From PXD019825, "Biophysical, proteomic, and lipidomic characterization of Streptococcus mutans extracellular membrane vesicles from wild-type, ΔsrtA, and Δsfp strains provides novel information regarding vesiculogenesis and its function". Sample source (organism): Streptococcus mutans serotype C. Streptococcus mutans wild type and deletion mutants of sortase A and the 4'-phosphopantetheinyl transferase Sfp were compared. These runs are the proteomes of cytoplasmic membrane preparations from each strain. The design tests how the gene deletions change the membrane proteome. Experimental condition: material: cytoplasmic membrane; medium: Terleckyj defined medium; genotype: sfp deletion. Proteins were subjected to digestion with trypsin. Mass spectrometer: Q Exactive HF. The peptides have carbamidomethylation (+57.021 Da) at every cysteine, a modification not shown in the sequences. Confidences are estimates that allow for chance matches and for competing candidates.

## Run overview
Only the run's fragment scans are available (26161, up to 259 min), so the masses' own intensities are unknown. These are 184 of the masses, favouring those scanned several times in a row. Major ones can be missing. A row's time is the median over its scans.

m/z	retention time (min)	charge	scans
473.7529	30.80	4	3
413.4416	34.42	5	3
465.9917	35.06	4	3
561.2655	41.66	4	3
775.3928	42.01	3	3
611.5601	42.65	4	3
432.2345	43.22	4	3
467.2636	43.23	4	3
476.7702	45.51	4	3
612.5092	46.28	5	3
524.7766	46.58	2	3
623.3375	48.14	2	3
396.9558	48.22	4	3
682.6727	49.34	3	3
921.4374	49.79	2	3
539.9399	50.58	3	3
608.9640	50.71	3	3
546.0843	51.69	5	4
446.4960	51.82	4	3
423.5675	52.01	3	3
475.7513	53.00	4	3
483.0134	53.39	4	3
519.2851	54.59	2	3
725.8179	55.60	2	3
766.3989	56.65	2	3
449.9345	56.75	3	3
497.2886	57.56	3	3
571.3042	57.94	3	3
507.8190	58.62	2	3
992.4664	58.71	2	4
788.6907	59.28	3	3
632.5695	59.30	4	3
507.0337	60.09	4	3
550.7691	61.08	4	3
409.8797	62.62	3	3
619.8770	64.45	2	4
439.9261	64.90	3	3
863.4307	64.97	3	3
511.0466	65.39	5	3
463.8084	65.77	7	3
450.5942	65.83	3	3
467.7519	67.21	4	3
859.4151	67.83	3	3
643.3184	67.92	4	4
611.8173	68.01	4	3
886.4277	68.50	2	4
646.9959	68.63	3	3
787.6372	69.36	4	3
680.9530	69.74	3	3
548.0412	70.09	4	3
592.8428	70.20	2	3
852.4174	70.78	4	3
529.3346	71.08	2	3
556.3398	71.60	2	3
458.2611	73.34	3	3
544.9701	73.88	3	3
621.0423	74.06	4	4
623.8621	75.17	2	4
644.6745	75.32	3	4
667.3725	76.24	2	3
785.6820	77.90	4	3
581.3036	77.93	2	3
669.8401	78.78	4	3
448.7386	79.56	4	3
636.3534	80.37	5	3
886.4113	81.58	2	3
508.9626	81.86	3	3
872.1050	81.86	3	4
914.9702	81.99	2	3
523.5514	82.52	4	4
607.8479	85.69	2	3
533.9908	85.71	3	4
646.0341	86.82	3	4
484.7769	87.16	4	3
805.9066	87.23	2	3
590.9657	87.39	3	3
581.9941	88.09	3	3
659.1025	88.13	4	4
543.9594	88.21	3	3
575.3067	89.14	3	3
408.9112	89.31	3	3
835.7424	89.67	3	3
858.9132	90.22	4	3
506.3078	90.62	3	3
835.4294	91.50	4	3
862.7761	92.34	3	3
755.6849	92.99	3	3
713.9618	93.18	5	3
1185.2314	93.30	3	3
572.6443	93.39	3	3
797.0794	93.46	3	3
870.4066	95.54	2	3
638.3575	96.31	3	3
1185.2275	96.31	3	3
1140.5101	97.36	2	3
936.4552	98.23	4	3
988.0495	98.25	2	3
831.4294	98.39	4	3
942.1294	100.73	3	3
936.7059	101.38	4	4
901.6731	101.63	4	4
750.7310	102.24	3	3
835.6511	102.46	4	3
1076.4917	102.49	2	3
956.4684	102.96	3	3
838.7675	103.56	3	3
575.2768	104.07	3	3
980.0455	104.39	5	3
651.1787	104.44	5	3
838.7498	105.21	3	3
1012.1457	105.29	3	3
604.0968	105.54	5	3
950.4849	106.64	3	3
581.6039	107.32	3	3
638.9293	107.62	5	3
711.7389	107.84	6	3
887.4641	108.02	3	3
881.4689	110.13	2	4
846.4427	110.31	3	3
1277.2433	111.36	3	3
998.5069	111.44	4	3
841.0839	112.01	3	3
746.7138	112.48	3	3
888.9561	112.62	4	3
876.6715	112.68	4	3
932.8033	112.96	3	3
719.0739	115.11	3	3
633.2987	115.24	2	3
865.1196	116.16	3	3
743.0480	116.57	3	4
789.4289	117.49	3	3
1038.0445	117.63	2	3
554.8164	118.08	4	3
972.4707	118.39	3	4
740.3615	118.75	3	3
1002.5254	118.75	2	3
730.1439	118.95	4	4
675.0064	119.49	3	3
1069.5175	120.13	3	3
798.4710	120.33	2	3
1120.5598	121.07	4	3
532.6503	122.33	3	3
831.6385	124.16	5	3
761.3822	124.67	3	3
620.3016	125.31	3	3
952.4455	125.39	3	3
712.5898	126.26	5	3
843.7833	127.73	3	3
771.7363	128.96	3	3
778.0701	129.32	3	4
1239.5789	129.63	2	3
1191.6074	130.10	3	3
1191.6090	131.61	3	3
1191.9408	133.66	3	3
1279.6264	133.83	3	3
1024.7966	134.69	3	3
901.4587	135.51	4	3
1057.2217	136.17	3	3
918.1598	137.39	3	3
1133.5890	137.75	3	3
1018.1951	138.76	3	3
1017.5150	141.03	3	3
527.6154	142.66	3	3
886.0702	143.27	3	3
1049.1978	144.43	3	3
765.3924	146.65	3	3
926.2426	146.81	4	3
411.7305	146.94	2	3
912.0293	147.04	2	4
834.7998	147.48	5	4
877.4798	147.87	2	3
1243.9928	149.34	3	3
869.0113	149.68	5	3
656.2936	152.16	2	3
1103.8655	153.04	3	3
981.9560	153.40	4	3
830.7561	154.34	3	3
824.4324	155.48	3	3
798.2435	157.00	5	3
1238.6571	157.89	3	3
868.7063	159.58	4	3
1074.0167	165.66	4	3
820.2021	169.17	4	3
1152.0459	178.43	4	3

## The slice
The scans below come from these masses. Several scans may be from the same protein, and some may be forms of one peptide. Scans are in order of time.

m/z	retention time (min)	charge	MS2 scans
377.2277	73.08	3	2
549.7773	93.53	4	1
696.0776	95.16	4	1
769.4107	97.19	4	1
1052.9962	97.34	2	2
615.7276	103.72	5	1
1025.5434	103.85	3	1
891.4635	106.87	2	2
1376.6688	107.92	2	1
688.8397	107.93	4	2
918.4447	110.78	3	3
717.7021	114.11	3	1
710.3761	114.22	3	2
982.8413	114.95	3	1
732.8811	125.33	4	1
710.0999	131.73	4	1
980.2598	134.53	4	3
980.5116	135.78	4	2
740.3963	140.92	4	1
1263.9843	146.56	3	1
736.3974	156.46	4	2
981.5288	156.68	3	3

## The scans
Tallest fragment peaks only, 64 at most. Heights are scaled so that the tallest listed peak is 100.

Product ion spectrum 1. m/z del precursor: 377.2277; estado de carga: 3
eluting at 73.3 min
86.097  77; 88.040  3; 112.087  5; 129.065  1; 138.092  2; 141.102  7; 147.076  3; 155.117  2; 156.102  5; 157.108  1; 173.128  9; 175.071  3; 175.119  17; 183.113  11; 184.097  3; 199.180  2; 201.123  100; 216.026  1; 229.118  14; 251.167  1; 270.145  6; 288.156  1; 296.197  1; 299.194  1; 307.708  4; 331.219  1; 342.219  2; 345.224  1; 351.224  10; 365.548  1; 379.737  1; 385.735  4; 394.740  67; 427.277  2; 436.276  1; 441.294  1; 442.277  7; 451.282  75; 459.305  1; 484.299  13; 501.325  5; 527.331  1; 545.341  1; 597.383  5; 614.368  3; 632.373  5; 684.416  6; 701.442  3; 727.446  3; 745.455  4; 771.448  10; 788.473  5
Labelled peaks: 86.097 [L/I immonium]; 88.040 [a1]; 112.087 [R-NH3 immonium]; 147.076 [internal SS-CO]; 157.108 [y1-H2O]; 175.071 [internal SS]; 175.119 [y1]; 201.123 [a2]; 229.118 [b2]; 251.167 [y4++]; 270.145 [internal ISS-H2O]; 288.156 [internal ISS]; 299.194 [y5-NH3++]; 307.708 [y5++]; 331.219 [y2]; 342.219 [y6-H2O++]; 351.224 [y6++]; 385.735 [y7-H2O++]; 394.740 [y7++]; 427.277 [y3-NH3]; 442.277 [y8-H2O++]; 451.282 [y8++]; 484.299 [y4-NH3]; 501.325 [y4]; 597.383 [y5-NH3]; 684.416 [y6-NH3]; 701.442 [y6]; 771.448 [y7-NH3]; 788.473 [y7]
Call: DLISSLGLRR 99%
Source protein: Small ribosomal subunit protein uS15 (rpsO, Q8DWB3)

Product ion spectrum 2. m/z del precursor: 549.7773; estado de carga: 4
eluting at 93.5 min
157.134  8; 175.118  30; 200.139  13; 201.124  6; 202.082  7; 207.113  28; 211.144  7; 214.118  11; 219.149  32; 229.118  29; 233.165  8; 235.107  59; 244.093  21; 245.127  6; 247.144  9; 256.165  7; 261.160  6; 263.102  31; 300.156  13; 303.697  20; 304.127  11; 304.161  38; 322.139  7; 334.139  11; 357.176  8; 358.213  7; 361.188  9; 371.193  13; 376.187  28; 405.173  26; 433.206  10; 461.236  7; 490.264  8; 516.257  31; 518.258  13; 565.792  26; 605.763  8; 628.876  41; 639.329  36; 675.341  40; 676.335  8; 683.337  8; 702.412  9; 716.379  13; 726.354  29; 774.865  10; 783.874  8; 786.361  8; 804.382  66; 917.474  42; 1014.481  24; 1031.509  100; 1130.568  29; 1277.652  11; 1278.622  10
Labelled peaks: 175.118 [y1]; 201.124 [internal ID-CO]; 202.082 [internal NS]; 207.113 [internal SF-CO]; 214.118 [internal VN]; 219.149 [internal FV-CO]; 229.118 [internal ID]; 233.165 [internal FL-CO]; 235.107 [internal SF]; 244.093 [internal EN]; 247.144 [internal FV]; 256.165 [b3]; 261.160 [internal FL]; 263.102 [internal DF]; 300.156 [internal AID]; 304.127 [internal SSF-H2O]; 304.161 [y2]; 322.139 [internal SSF]; 357.176 [internal NLE]; 361.188 [internal FVN]; 371.193 [b4]; 376.187 [internal IDF]; 433.206 [y3]; 490.264 [a5]; 516.257 [y8++]; 518.258 [b5]; 565.792 [y9++]; 639.329 [y10++]; 675.341 [y5]; 726.354 [y12++]; 774.865 [y13-NH3++]; 786.361 [y6-H2O]; 804.382 [y6]; 917.474 [y7]; 1014.481 [y8-NH3]; 1031.509 [y8]; 1130.568 [y9]; 1277.652 [y10]
Call: AAIDFLNSSFVNLENKEER 99%
Source protein: Glucose-6-phosphate isomerase (pgi, Q9X670)

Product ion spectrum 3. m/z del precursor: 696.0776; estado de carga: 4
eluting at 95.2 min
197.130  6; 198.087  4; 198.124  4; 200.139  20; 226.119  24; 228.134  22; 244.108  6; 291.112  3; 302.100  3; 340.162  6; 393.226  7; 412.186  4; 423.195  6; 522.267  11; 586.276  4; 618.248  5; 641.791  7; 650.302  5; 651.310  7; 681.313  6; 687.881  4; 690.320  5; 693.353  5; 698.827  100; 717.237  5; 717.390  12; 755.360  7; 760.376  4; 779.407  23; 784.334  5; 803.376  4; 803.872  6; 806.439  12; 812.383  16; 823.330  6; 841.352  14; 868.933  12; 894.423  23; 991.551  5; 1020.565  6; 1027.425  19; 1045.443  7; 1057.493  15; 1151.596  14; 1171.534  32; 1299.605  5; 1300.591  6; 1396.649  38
Labelled peaks: 198.087 [b3-H2O]; 198.124 [internal PQ-CO]; 200.139 [internal LN-CO]; 226.119 [internal PQ]; 228.134 [internal LN]; 244.108 [internal GW]; 340.162 [internal PQN]; 393.226 [y3]; 423.195 [b6-H2O]; 522.267 [y4]; 586.276 [y9++]; 618.248 [internal PQNYD]; 641.791 [y10-NH3++]; 650.302 [y10++]; 651.310 [y5]; 690.320 [y11-NH3++]; 698.827 [y11++]; 755.360 [y12++]; 779.407 [y6]; 784.334 [b9-H2O]; 803.376 [y13-H2O++]; 803.872 [y13-NH3++]; 812.383 [y13++]; 841.352 [b10-H2O]; 868.933 [y14++]; 894.423 [y7]; 1027.425 [b11-H2O]; 1045.443 [b11]; 1057.493 [y8]; 1171.534 [y9]; 1299.605 [y10]; 1396.649 [y11]
Call: GTGPGAEMTGWLNLPQNYDKEEFAR 99%
Source protein: Glucose-6-phosphate isomerase (pgi, Q9X670)

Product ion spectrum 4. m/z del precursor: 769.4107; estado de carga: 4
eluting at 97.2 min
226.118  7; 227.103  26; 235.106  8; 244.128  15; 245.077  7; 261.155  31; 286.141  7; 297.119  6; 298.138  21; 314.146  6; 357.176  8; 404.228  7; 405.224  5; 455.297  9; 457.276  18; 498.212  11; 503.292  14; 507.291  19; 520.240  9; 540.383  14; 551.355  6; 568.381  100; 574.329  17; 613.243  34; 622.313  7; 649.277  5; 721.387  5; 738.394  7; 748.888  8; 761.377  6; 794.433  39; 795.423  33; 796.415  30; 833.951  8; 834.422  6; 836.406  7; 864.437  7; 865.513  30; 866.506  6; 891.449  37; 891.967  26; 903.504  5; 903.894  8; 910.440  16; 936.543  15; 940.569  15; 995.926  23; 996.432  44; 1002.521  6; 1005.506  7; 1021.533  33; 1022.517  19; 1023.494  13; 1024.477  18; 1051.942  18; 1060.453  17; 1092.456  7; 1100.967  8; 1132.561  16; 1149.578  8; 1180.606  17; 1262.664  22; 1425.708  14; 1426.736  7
Labelled peaks: 226.118 [b2-NH3]; 227.103 [internal PE]; 235.106 [internal AY]; 244.128 [y2-NH3]; 245.077 [internal ED]; 261.155 [y2]; 286.141 [internal LDG]; 298.138 [internal PEA]; 357.176 [internal DGLA]; 507.291 [y4]; 540.383 [a5]; 551.355 [b5-NH3]; 568.381 [b5]; 613.243 [internal PEAAED]; 622.313 [y5]; 721.387 [y6]; 748.888 [y13++]; 796.415 [y14-H2O++]; 833.951 [y15++]; 836.406 [y7]; 865.513 [b8]; 891.449 [y16++]; 936.543 [b9]; 1005.506 [y18++]; 1021.533 [y9]; 1132.561 [y10-NH3]; 1149.578 [y10]; 1180.606 [b11]; 1262.664 [y11]; 1425.708 [y12]
Call: KNILVPEAAEDLDGLAYLQGKDVDFVNK 90%
Source protein: Glucose-6-phosphate isomerase (pgi, Q9X670)

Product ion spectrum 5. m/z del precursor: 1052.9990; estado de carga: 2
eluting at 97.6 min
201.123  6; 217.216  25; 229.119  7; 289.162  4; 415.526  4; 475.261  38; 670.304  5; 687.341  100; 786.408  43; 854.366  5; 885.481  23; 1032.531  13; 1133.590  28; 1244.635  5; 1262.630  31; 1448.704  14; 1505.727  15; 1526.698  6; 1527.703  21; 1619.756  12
Labelled peaks: 201.123 [a2]; 229.119 [b2]; 289.162 [y3]; 475.261 [y5]; 670.304 [y7-NH3]; 687.341 [y7]; 786.408 [y8]; 885.481 [y9]; 1032.531 [y10]; 1133.590 [y11]; 1244.635 [y12-H2O]; 1262.630 [y12]; 1448.704 [y13]; 1505.727 [y14]; 1619.756 [y15]
Call: VEADANGWETFVVPDSVGGR 99%
Source protein: Glucose-6-phosphate isomerase (pgi, Q9X670)

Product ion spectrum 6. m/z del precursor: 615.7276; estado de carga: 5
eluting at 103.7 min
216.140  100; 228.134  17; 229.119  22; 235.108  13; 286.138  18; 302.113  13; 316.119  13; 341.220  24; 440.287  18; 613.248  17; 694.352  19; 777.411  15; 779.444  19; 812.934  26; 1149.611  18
Labelled peaks: 228.134 [b2]; 286.138 [internal LDG]; 341.220 [b3]; 440.287 [b4]; 613.248 [internal PEAAED]; 777.411 [y13++]; 812.934 [y14++]; 1149.611 [y10]
Call: NILVPEAAEDLDGLAYLQGKDVDFVNKK 60%
Source protein: Glucose-6-phosphate isomerase (pgi, Q9X670), if the peptide is right

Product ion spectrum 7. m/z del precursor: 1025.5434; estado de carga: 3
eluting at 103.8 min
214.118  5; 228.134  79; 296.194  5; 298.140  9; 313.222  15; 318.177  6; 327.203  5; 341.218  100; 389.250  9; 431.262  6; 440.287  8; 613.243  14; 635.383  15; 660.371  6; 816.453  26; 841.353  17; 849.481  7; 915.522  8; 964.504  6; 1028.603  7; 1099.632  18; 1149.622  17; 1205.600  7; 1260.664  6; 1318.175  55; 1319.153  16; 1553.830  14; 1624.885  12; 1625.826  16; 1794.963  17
Labelled peaks: 214.118 [internal VN]; 228.134 [b2]; 298.140 [internal PEA]; 313.222 [a3]; 341.218 [b3]; 389.250 [y3]; 440.287 [b4]; 613.243 [internal PEAAED]; 635.383 [y5]; 849.481 [y7]; 964.504 [y8]; 1149.622 [y10]; 1260.664 [y11-NH3]; 1318.175 [y24++]; 1553.830 [y13]; 1624.885 [y14]; 1794.963 [y16]
Call: NILVPEAAEDLDGLAYLQGKDVDFVNKK 90%
Source protein: Glucose-6-phosphate isomerase (pgi, Q9X670)

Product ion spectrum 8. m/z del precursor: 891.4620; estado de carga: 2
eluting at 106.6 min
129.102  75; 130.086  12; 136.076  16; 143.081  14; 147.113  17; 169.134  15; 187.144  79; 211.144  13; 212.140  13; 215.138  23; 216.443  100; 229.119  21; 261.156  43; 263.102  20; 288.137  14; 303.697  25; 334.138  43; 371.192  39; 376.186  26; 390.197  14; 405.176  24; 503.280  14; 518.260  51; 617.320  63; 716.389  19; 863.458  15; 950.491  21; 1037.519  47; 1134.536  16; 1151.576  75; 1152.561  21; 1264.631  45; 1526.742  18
Compared with scan 2, the neutral mass is about 414.17 Da lighter. Recurring here: scan 2's b4 and b5. Moved by the same mass: that scan's y9 to 716.389 (y6 here).
Labelled peaks: 129.102 [y1-H2O]; 130.086 [y1-NH3]; 143.081 [b2]; 147.113 [y1]; 229.119 [internal ID]; 261.156 [y2]; 263.102 [internal DF]; 371.192 [b4]; 376.186 [internal IDF]; 390.197 [y3]; 503.280 [y4]; 518.260 [b5]; 617.320 [y5]; 716.389 [y6]; 863.458 [y7]; 950.491 [y8]; 1037.519 [y9]; 1134.536 [y10-NH3]; 1151.576 [y10]; 1526.742 [y13]
Call: AAIDFLNSSFVNLENK 90%
Source protein: Glucose-6-phosphate isomerase (pgi, Q9X670)

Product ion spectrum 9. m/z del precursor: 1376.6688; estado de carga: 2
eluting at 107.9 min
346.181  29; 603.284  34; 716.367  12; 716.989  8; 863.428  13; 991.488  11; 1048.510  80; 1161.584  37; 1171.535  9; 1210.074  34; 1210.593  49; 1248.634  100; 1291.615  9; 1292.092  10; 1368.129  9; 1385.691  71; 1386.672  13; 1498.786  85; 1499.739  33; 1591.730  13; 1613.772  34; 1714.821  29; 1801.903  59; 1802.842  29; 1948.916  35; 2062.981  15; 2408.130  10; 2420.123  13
Labelled peaks: 346.181 [y3]; 603.284 [y5]; 716.367 [y6]; 863.428 [y7]; 991.488 [y8]; 1048.510 [y9]; 1161.584 [y10]; 1210.074 [y22++]; 1248.634 [y11]; 1291.615 [y23++]; 1368.129 [precursor-NH3++]; 1385.691 [y12]; 1498.786 [y13]; 1591.730 [b15]; 1613.772 [y14]; 1714.821 [y15]; 1801.903 [y16]; 1948.916 [y17]; 2062.981 [y18]
Call: GIYPTSANFSTDLHSLGQFIQEGNR 99%
Source protein: Glucose-6-phosphate isomerase (pgi, Q9X670)

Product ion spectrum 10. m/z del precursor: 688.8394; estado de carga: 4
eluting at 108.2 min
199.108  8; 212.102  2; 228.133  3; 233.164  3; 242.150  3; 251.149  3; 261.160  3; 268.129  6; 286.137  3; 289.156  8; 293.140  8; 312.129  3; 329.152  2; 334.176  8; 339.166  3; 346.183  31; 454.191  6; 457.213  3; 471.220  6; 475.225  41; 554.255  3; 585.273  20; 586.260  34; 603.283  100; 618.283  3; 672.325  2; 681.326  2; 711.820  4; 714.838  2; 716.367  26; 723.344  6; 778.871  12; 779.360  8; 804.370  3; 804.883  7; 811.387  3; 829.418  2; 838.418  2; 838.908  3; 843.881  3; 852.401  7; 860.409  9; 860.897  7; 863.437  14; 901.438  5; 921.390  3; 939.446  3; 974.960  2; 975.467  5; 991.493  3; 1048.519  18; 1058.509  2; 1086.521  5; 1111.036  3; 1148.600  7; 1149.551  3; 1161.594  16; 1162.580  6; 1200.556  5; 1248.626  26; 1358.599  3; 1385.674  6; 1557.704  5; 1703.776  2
Same neutral mass as scan 9, in a different charge state and at about the same time. The peaks in common include that scan's y5, y6, y7, y8, y9, y10, y11 and y12.
Labelled peaks: 199.108 [internal PT]; 233.164 [internal FI-CO]; 242.150 [internal IQ]; 251.149 [internal LH]; 261.160 [internal FI]; 268.129 [internal PTS-H2O]; 286.137 [internal PTS]; 293.140 [y5-H2O++]; 329.152 [y3-NH3]; 334.176 [b3]; 346.183 [y3]; 457.213 [y4-H2O]; 471.220 [internal PTSAN]; 475.225 [y4]; 585.273 [y5-H2O]; 586.260 [y5-NH3]; 603.283 [y5]; 618.283 [internal PTSANF]; 672.325 [b7-H2O]; 716.367 [y6]; 863.437 [y7]; 901.438 [y16++]; 974.960 [y17++]; 975.467 [y17++ isotope]; 991.493 [y8]; 1048.519 [y9]; 1058.509 [y19-H2O++]; 1111.036 [y20++]; 1161.594 [y10]; 1248.626 [y11]; 1385.674 [y12]
Call: GIYPTSANFSTDLHSLGQFIQEGNR 99%
Source protein: Glucose-6-phosphate isomerase (pgi, Q9X670)

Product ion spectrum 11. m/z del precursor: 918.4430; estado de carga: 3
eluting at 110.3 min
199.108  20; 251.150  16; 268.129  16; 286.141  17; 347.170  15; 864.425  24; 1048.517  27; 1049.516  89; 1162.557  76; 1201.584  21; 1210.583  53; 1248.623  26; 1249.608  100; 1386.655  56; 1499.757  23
Compared with scan 10, this peptide measures about 0.98 Da heavier. Moved by the same mass: scan 10's y3 to 347.170, y7 to 864.425, y9 to 1049.516, y11 to 1249.608, y12 to 1386.655.
Labelled peaks: 199.108 [internal PT]; 251.150 [internal LH]; 268.129 [internal PTS-H2O]; 286.141 [internal PTS]; 347.170 [y3]; 864.425 [y7]; 1049.516 [y9]; 1201.584 [y22-H2O++]; 1210.583 [y22++]; 1249.608 [y11]; 1386.655 [y12]; 1499.757 [y13]
Call: GIYPTSANFSTDLHSLGQFIQEGN[Deamidated]R 85%
Source protein: Glucose-6-phosphate isomerase (pgi, Q9X670)

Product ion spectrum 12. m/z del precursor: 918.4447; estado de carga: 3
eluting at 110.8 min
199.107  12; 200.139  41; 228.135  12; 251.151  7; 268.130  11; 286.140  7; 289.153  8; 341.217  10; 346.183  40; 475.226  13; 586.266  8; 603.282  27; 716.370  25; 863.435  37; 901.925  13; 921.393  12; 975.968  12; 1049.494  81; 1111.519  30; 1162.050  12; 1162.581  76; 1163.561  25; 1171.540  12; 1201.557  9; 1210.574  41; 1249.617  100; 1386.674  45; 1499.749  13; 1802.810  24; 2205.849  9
Same precursor as scan 11. A modification may sit on another residue here, which would move the fragments between the two sites. Shared peaks include scan 11's y9, y11, y12, y13 and y22++.
Labelled peaks: 199.107 [internal PT]; 251.151 [internal LH]; 268.130 [internal PTS-H2O]; 286.140 [internal PTS]; 346.183 [y3]; 475.226 [y4]; 603.282 [y5]; 716.370 [y6]; 863.435 [y7]; 901.925 [y16++]; 1049.494 [y9]; 1111.519 [y20++]; 1162.050 [y21++]; 1162.581 [y10]; 1201.557 [y22-H2O++]; 1210.574 [y22++]; 1249.617 [y11]; 1386.674 [y12]; 1499.749 [y13]
Call: GIYPTSANFSTDLHSLGQ[Deamidated]FIQEGNR 98%
Source protein: Glucose-6-phosphate isomerase (pgi, Q9X670)

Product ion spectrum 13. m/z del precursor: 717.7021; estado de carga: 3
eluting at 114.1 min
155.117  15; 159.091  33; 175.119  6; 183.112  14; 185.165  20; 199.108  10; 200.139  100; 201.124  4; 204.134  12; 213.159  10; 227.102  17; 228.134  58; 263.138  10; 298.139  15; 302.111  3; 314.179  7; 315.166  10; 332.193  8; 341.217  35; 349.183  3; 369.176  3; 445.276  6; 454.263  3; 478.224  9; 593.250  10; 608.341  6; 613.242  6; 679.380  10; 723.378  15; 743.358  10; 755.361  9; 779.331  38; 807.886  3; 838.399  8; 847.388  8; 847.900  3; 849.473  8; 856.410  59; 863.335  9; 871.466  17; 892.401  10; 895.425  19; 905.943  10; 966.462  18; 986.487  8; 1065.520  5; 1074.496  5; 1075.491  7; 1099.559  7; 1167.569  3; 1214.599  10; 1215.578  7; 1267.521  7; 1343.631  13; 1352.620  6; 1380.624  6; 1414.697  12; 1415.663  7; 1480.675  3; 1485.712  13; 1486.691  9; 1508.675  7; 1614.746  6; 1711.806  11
Relative to scan 7, this peptide measures about 923.52 Da lighter. Recurring here: scan 7's b2 and b3. Shifted by that mass, divided by the ion's charge: scan 7's y24++ to 856.410 (y16++ here).
Labelled peaks: 185.165 [internal LV-CO]; 199.108 [internal PE-CO]; 200.139 [a2]; 204.134 [y2]; 213.159 [internal LV]; 227.102 [internal PE]; 228.134 [b2]; 298.139 [internal PEA]; 314.179 [y3-H2O]; 315.166 [y3-NH3]; 332.193 [y3]; 341.217 [b3]; 369.176 [internal PEAA]; 445.276 [y4]; 608.341 [y5]; 679.380 [y6]; 743.358 [y14++]; 807.886 [y15++]; 847.900 [y16-NH3++]; 849.473 [y8]; 856.410 [y16++]; 905.943 [y17++]; 1074.496 [b10]; 1075.491 [b10 isotope]; 1214.599 [y11]; 1343.631 [y12]; 1414.697 [y13]; 1485.712 [y14]; 1614.746 [y15]; 1711.806 [y16]
Call: NILVPEAAEDLDGLAYLQGK + a sodium ion in place of a proton (+21.982 Da) (site open) 90%
Source protein: Glucose-6-phosphate isomerase (pgi, Q9X670)

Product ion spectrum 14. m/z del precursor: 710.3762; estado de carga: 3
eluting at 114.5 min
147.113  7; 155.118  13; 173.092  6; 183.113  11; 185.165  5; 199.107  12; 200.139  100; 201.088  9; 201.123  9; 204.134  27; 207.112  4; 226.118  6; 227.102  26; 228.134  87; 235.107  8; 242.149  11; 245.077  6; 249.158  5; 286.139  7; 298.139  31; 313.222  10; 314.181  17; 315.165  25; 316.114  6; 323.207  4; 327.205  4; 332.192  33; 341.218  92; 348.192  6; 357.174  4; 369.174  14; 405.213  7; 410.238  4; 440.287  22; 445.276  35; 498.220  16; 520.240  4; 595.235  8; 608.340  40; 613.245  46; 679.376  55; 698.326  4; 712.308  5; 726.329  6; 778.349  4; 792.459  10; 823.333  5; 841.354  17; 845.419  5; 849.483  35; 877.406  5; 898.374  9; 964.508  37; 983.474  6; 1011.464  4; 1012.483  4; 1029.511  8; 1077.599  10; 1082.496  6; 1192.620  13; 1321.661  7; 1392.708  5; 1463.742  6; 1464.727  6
Against scan 13, this peptide measures about 21.98 Da lighter. The peaks in common include that scan's b2, b3, y2, y3, y4, y5, y6 and y8. Moved by the same mass, divided by the ion's charge: scan 13's y11 to 1192.620, y12 to 1321.661, y13 to 1392.708, y14 to 1463.742, y16++ to 845.419.
Labelled peaks: 147.113 [y1]; 173.092 [internal EA-CO]; 199.107 [internal PE-CO]; 200.139 [a2]; 201.088 [internal EA]; 204.134 [y2]; 207.112 [internal AY-CO]; 227.102 [internal PE]; 228.134 [b2]; 235.107 [internal AY]; 242.149 [internal LQ]; 245.077 [internal ED]; 286.139 [internal LDG]; 298.139 [internal PEA]; 313.222 [a3]; 314.181 [y3-H2O]; 315.165 [y3-NH3]; 316.114 [internal AED]; 323.207 [b3-H2O]; 332.192 [y3]; 341.218 [b3]; 348.192 [internal LAY]; 357.174 [internal DGLA]; 369.174 [internal PEAA]; 405.213 [internal YLQ]; 440.287 [b4]; 445.276 [y4]; 498.220 [internal PEAAE]; 608.340 [y5]; 613.245 [internal PEAAED]; 679.376 [y6]; 792.459 [y7]; 845.419 [y16++]; 849.483 [y8]; 964.508 [y9]; 1077.599 [y10]; 1192.620 [y11]; 1321.661 [y12]; 1392.708 [y13]; 1463.742 [y14]
Call: NILVPEAAEDLDGLAYLQGK 99%
Source protein: Glucose-6-phosphate isomerase (pgi, Q9X670)

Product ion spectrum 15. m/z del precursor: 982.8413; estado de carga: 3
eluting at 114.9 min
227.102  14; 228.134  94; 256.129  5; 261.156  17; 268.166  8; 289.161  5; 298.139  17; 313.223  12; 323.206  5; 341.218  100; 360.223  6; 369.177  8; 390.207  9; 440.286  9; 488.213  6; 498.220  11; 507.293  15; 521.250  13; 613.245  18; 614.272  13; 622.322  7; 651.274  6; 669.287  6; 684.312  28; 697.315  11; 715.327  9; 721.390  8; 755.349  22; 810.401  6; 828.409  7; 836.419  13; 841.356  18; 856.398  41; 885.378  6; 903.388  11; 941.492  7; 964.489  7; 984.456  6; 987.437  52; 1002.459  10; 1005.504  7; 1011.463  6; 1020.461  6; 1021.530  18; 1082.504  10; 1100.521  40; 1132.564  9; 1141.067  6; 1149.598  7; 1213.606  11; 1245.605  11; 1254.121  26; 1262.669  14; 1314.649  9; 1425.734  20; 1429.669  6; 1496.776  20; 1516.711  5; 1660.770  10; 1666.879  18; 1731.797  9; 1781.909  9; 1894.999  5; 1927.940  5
Relative to scan 7, the neutral mass is about 128.11 Da lighter. Shared peaks include scan 7's b2, b3 and b4. Shifted by that mass: scan 7's y7 to 721.390 (y6 here), y10 to 1021.530 (y9 here), y13 to 1425.734 (y12 here), y14 to 1496.776 (y13 here), y16 to 1666.879 (y15 here).
Labelled peaks: 227.102 [internal PE]; 228.134 [b2]; 261.156 [y2]; 298.139 [internal PEA]; 313.223 [a3]; 323.206 [b3-H2O]; 341.218 [b3]; 360.223 [y3]; 369.177 [internal PEAA]; 440.286 [b4]; 498.220 [internal PEAAE]; 507.293 [y4]; 613.245 [internal PEAAED]; 622.322 [y5]; 721.390 [y6]; 836.419 [y7]; 1005.504 [y18++]; 1021.530 [y9]; 1132.564 [y10-NH3]; 1141.067 [y21++]; 1149.598 [y10]; 1245.605 [y23-NH3++]; 1254.121 [y23++]; 1262.669 [y11]; 1425.734 [y12]; 1496.776 [y13]; 1666.879 [y15]; 1781.909 [y16]; 1894.999 [y17]
Call: NILVPEAAEDLDGLAYLQGKDVDFVNK 99%
Source protein: Glucose-6-phosphate isomerase (pgi, Q9X670)
Probably co-isolated: TATYSYYAVPVAGSSDTLLMTAYMTNR, 3+, precursor 983.13. Ions: 289.161 [y2]; 390.207 [y3]; 521.250 [y4]; 684.312 [y5]; 755.349 [y6]; 856.398 [y7]; 987.437 [y8]; 1020.461 [b9]; 1100.521 [y9]; 1213.606 [y10]; 1314.649 [y11]; 1516.711 [y13]; 1660.770 [y15]; 1731.797 [y16]

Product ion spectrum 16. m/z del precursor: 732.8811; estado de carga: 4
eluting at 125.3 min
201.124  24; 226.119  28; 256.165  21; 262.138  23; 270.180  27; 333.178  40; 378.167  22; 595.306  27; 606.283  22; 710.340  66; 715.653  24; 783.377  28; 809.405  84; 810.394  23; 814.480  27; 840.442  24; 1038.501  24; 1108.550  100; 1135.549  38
Labelled peaks: 201.124 [internal SI]; 226.119 [internal PQ]; 262.138 [y2]; 333.178 [y3]; 378.167 [internal VDY]; 595.306 [y5]; 710.340 [y6]; 809.405 [y7]; 814.480 [b7]; 1108.550 [y10]
Call: KAPQILYAGNSISSNYLADLVDYVADK 90%
Source protein: Glucose-6-phosphate isomerase (pgi, Q9X670)

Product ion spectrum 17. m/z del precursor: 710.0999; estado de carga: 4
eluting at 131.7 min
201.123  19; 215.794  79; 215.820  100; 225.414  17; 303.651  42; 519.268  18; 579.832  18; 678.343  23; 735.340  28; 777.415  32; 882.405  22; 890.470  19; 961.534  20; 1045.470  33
Labelled peaks: 519.268 [y3]; 678.343 [b6]; 735.340 [y5]; 777.415 [b7]; 882.405 [y6]; 961.534 [b9]; 1045.470 [y7]
Call: KGYVTEVLANYEPSLQYFSEWWK 90%
Source protein: Glucose-6-phosphate isomerase (pgi, Q9X670)

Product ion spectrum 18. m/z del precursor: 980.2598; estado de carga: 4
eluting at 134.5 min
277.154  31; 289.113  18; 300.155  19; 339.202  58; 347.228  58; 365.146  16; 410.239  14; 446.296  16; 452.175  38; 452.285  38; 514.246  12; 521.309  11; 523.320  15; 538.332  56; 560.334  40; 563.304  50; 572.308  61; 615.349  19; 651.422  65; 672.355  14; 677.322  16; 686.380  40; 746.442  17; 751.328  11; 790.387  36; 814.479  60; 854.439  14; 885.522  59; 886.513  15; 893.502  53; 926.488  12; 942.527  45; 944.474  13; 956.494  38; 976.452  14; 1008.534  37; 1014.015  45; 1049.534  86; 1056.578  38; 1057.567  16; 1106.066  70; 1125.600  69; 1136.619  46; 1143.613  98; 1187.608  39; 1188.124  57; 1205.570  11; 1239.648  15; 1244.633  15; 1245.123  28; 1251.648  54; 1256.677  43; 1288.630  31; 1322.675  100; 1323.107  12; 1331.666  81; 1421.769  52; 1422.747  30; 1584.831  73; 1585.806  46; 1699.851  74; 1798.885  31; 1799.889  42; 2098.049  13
Against scan 16, the neutral mass is about 989.51 Da heavier. Shared peaks include that scan's b7. Shifted by that mass: scan 16's y2 to 1251.648 (y11 here), y3 to 1322.675 (y12 here), y5 to 1584.831 (y14 here), y6 to 1699.851 (y15 here), y10 to 2098.049 (y19 here).
Labelled peaks: 277.154 [internal LY]; 289.113 [internal SSN]; 300.155 [internal LAD]; 339.202 [internal PQI]; 347.228 [y3]; 365.146 [internal SNY]; 410.239 [internal APQI]; 446.296 [y4]; 452.175 [internal SSNY]; 452.285 [internal PQIL]; 521.309 [b5-NH3]; 538.332 [b5]; 560.334 [y5]; 563.304 [b11-H2O++]; 572.308 [b11++]; 615.349 [internal PQILY]; 651.422 [b6]; 686.380 [internal PQILYA]; 746.442 [y7]; 814.479 [b7]; 854.439 [b16++]; 885.522 [b8]; 893.502 [y8]; 942.527 [b9]; 956.494 [y17++]; 1008.534 [y9]; 1014.015 [y18++]; 1049.534 [y19++]; 1056.578 [b10]; 1106.066 [y20++]; 1125.600 [b11-H2O]; 1136.619 [y10]; 1143.613 [b11]; 1187.608 [y21++]; 1244.633 [y22++]; 1251.648 [y11]; 1256.677 [b12]; 1322.675 [y12]; 1331.666 [y24++]; 1421.769 [y13]; 1422.747 [y26-H2O++]; 1584.831 [y14]; 1699.851 [y15]; 2098.049 [y19]
Call: KAPQILYAGNSISSNYLADLVDYVADKDFSVNVISK 99%
Source protein: Glucose-6-phosphate isomerase (pgi, Q9X670)

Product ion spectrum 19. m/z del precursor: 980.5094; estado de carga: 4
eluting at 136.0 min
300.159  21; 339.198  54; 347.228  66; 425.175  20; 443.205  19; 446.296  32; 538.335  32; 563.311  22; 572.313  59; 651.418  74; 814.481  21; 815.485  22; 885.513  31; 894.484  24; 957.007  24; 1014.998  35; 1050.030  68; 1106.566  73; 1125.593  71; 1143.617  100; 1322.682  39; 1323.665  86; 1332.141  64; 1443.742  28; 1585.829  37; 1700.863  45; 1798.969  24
Relative to scan 18, the neutral mass is about 1.00 Da heavier. Shared peaks include scan 18's b5, b6, b7, b8, b11, b11++, y3 and y4. Moved by the same mass, divided by the ion's charge: scan 18's y8 to 894.484, y12 to 1323.665, y14 to 1585.829, y15 to 1700.863, y17++ to 957.007.
Labelled peaks: 347.228 [y3]; 446.296 [y4]; 538.335 [b5]; 563.311 [b11-H2O++]; 572.313 [b11++]; 651.418 [b6]; 814.481 [b7]; 815.485 [b7 isotope]; 885.513 [b8]; 894.484 [y8]; 957.007 [y17++]; 1050.030 [y19++]; 1106.566 [y20++]; 1125.593 [b11-H2O]; 1143.617 [b11]; 1323.665 [y12]; 1332.141 [y24++]; 1585.829 [y14]; 1700.863 [y15]
Call: KAPQILYAGNSISSNYLADLVDYVADKDFSVN[Deamidated]VISK 85%
Source protein: Glucose-6-phosphate isomerase (pgi, Q9X670)

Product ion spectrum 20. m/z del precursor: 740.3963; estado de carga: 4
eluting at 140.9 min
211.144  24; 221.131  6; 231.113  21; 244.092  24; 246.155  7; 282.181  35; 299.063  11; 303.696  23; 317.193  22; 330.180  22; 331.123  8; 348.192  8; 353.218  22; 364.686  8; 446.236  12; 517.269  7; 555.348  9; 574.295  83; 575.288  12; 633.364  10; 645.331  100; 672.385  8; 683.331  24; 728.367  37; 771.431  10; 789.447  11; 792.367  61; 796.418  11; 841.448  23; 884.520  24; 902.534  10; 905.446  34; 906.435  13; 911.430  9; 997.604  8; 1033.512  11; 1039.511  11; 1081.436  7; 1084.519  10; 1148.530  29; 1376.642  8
Labelled peaks: 211.144 [internal LP]; 221.131 [a2]; 231.113 [b2-H2O]; 244.092 [internal DQ]; 246.155 [y2]; 282.181 [internal PIA]; 317.193 [y3]; 330.180 [b3-H2O]; 331.123 [internal SGAD]; 348.192 [b3]; 353.218 [internal PIAA]; 446.236 [y4]; 517.269 [y5]; 574.295 [y6]; 633.364 [b6]; 645.331 [y7]; 728.367 [y8-CH4SO]; 771.431 [b8-H2O]; 789.447 [b8]; 792.367 [y8]; 841.448 [y9-CH4SO]; 884.520 [b9-H2O]; 902.534 [b9]; 905.446 [y9]; 997.604 [b10-H2O]; 1033.512 [y10]; 1148.530 [y11]; 1376.642 [y13]
Call: FTVLTAVGLLPIAASGADLDQLM[Oxidation]AGAEAAR 99%
Source protein: Glucose-6-phosphate isomerase (pgi, Q9X670)

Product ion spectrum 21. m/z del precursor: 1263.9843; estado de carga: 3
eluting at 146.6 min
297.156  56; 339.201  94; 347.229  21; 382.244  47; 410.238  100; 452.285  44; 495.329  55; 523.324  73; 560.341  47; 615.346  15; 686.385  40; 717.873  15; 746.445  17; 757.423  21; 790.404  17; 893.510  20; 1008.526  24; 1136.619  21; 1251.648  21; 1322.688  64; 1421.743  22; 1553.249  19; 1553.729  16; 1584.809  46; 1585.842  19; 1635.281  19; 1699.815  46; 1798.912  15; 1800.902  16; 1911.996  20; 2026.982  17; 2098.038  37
Compared with scan 18, this peptide measures about 128.08 Da lighter. Shared peaks include that scan's y8, y9, y10, y11, y12, y13, y14 and y19. Moved by the same mass: scan 18's b7 to 686.385 (b6 here).
Labelled peaks: 297.156 [b3]; 339.201 [internal PQI]; 347.229 [y3]; 382.244 [a4]; 410.238 [b4]; 452.285 [internal PQIL]; 495.329 [a5]; 523.324 [b5]; 560.341 [y5]; 615.346 [internal PQILY]; 686.385 [b6]; 746.445 [y7]; 757.423 [b7]; 893.510 [y8]; 1008.526 [y9]; 1136.619 [y10]; 1251.648 [y11]; 1322.688 [y12]; 1421.743 [y13]; 1584.809 [y14]; 1798.912 [y16]; 1911.996 [y17]; 2098.038 [y19]
Call: APQILYAGNSISSNYLADLVDYVADKDFSVNVISK 99%
Source protein: Glucose-6-phosphate isomerase (pgi, Q9X670)

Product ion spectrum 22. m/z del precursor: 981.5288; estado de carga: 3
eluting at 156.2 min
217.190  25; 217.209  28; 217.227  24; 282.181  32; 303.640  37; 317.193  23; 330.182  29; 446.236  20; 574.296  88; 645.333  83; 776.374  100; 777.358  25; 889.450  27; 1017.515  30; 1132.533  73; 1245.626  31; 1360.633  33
Against scan 20, the neutral mass is about 15.99 Da lighter. Shared peaks include scan 20's y3, y4, y6 and y7. Moved by the same mass: scan 20's y8 to 776.374, y9 to 889.450, y10 to 1017.515, y11 to 1132.533.
Labelled peaks: 282.181 [internal PIA]; 317.193 [y3]; 330.182 [b3-H2O]; 446.236 [y4]; 574.296 [y6]; 645.333 [y7]; 776.374 [y8]; 889.450 [y9]; 1017.515 [y10]; 1132.533 [y11]; 1245.626 [y12]
Call: FTVLTAVGLLPIAASGADLDQLMAGAEAAR 90%
Source protein: Glucose-6-phosphate isomerase (pgi, Q9X670)

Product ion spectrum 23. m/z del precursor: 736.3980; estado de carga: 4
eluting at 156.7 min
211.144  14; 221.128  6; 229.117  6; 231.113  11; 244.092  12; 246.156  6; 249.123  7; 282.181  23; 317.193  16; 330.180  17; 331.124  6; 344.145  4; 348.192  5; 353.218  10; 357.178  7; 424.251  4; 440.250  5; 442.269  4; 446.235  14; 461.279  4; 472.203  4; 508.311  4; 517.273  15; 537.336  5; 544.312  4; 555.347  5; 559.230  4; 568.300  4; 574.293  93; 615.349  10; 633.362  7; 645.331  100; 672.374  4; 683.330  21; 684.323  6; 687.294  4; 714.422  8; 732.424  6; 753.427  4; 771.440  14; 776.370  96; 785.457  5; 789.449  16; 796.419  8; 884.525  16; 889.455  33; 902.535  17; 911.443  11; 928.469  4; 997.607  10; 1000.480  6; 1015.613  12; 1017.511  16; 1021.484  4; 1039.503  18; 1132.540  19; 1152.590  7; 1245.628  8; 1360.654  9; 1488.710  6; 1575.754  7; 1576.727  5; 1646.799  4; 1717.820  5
The same neutral mass as scan 22, in a different charge state. Recurring here: scan 22's y4, y6, y7, y8, y9, y10, y11 and y12.
Labelled peaks: 211.144 [internal LP]; 221.128 [a2]; 229.117 [internal DL]; 231.113 [b2-H2O]; 244.092 [internal DQ]; 246.156 [y2]; 249.123 [b2]; 282.181 [internal PIA]; 317.193 [y3]; 330.180 [b3-H2O]; 331.124 [internal SGAD]; 344.145 [internal DLD]; 348.192 [b3]; 353.218 [internal PIAA]; 357.178 [internal LDQ]; 440.250 [internal PIAAS]; 446.235 [y4]; 461.279 [b4]; 472.203 [internal DLDQ]; 517.273 [y5]; 544.312 [b5-H2O]; 574.293 [y6]; 615.349 [b6-H2O]; 633.362 [b6]; 645.331 [y7]; 714.422 [b7-H2O]; 732.424 [b7]; 771.440 [b8-H2O]; 776.370 [y8]; 789.449 [b8]; 884.525 [b9-H2O]; 889.455 [y9]; 902.535 [b9]; 997.607 [b10-H2O]; 1000.480 [y10-NH3]; 1015.613 [b10]; 1017.511 [y10]; 1132.540 [y11]; 1245.628 [y12]; 1360.654 [y13]; 1488.710 [y15]; 1575.754 [y16]; 1717.820 [y18]
Call: FTVLTAVGLLPIAASGADLDQLMAGAEAAR 99%
Source protein: Glucose-6-phosphate isomerase (pgi, Q9X670)

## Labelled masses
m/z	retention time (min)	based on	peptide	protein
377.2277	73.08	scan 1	DLISSLGLRR	rpsO
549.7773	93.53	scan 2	AAIDFLNSSFVNLENKEER	pgi
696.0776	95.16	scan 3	GTGPGAEMTGWLNLPQNYDKEEFAR	pgi
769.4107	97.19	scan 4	KNILVPEAAEDLDGLAYLQGKDVDFVNK	pgi
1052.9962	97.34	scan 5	VEADANGWETFVVPDSVGGR	pgi
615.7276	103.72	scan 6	NILVPEAAEDLDGLAYLQGKDVDFVNKK (uncertain)	pgi, if the peptide is right
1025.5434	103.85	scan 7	NILVPEAAEDLDGLAYLQGKDVDFVNKK	pgi
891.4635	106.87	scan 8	AAIDFLNSSFVNLENK	pgi
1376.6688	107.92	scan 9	GIYPTSANFSTDLHSLGQFIQEGNR	pgi
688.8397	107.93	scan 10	GIYPTSANFSTDLHSLGQFIQEGNR	pgi
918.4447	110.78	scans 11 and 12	GIYPTSANFSTDLHSLGQ[Deamidated]FIQEGNR	pgi
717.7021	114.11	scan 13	NILVPEAAEDLDGLAYLQGK, carrying a sodium ion in place of a proton (+21.982 Da) at an undetermined site	pgi
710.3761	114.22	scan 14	NILVPEAAEDLDGLAYLQGK	pgi
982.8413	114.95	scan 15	NILVPEAAEDLDGLAYLQGKDVDFVNK	pgi
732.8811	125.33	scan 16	KAPQILYAGNSISSNYLADLVDYVADK	pgi
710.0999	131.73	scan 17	KGYVTEVLANYEPSLQYFSEWWK	pgi
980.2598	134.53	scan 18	KAPQILYAGNSISSNYLADLVDYVADKDFSVNVISK	pgi
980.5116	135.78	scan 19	KAPQILYAGNSISSNYLADLVDYVADKDFSVN[Deamidated]VISK	pgi
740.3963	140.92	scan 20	FTVLTAVGLLPIAASGADLDQLM[Oxidation]AGAEAAR	pgi
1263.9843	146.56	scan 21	APQILYAGNSISSNYLADLVDYVADKDFSVNVISK	pgi
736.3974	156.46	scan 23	FTVLTAVGLLPIAASGADLDQLMAGAEAAR	pgi
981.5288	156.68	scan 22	FTVLTAVGLLPIAASGADLDQLMAGAEAAR	pgi

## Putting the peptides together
- Scans 2, 3, 4, 5, 7, 8, 9, 10, 11, 12, 13, 14, 15, 16, 17, 18, 19, 20, 21, 22 and 23: 14 peptides of Glucose-6-phosphate isomerase (pgi, Q9X670). These scans cover residues 38-62, 91-145, 189-238, 264-286, 299-323 and 337-365 of its 449 residues. Scan 6 may belong here too.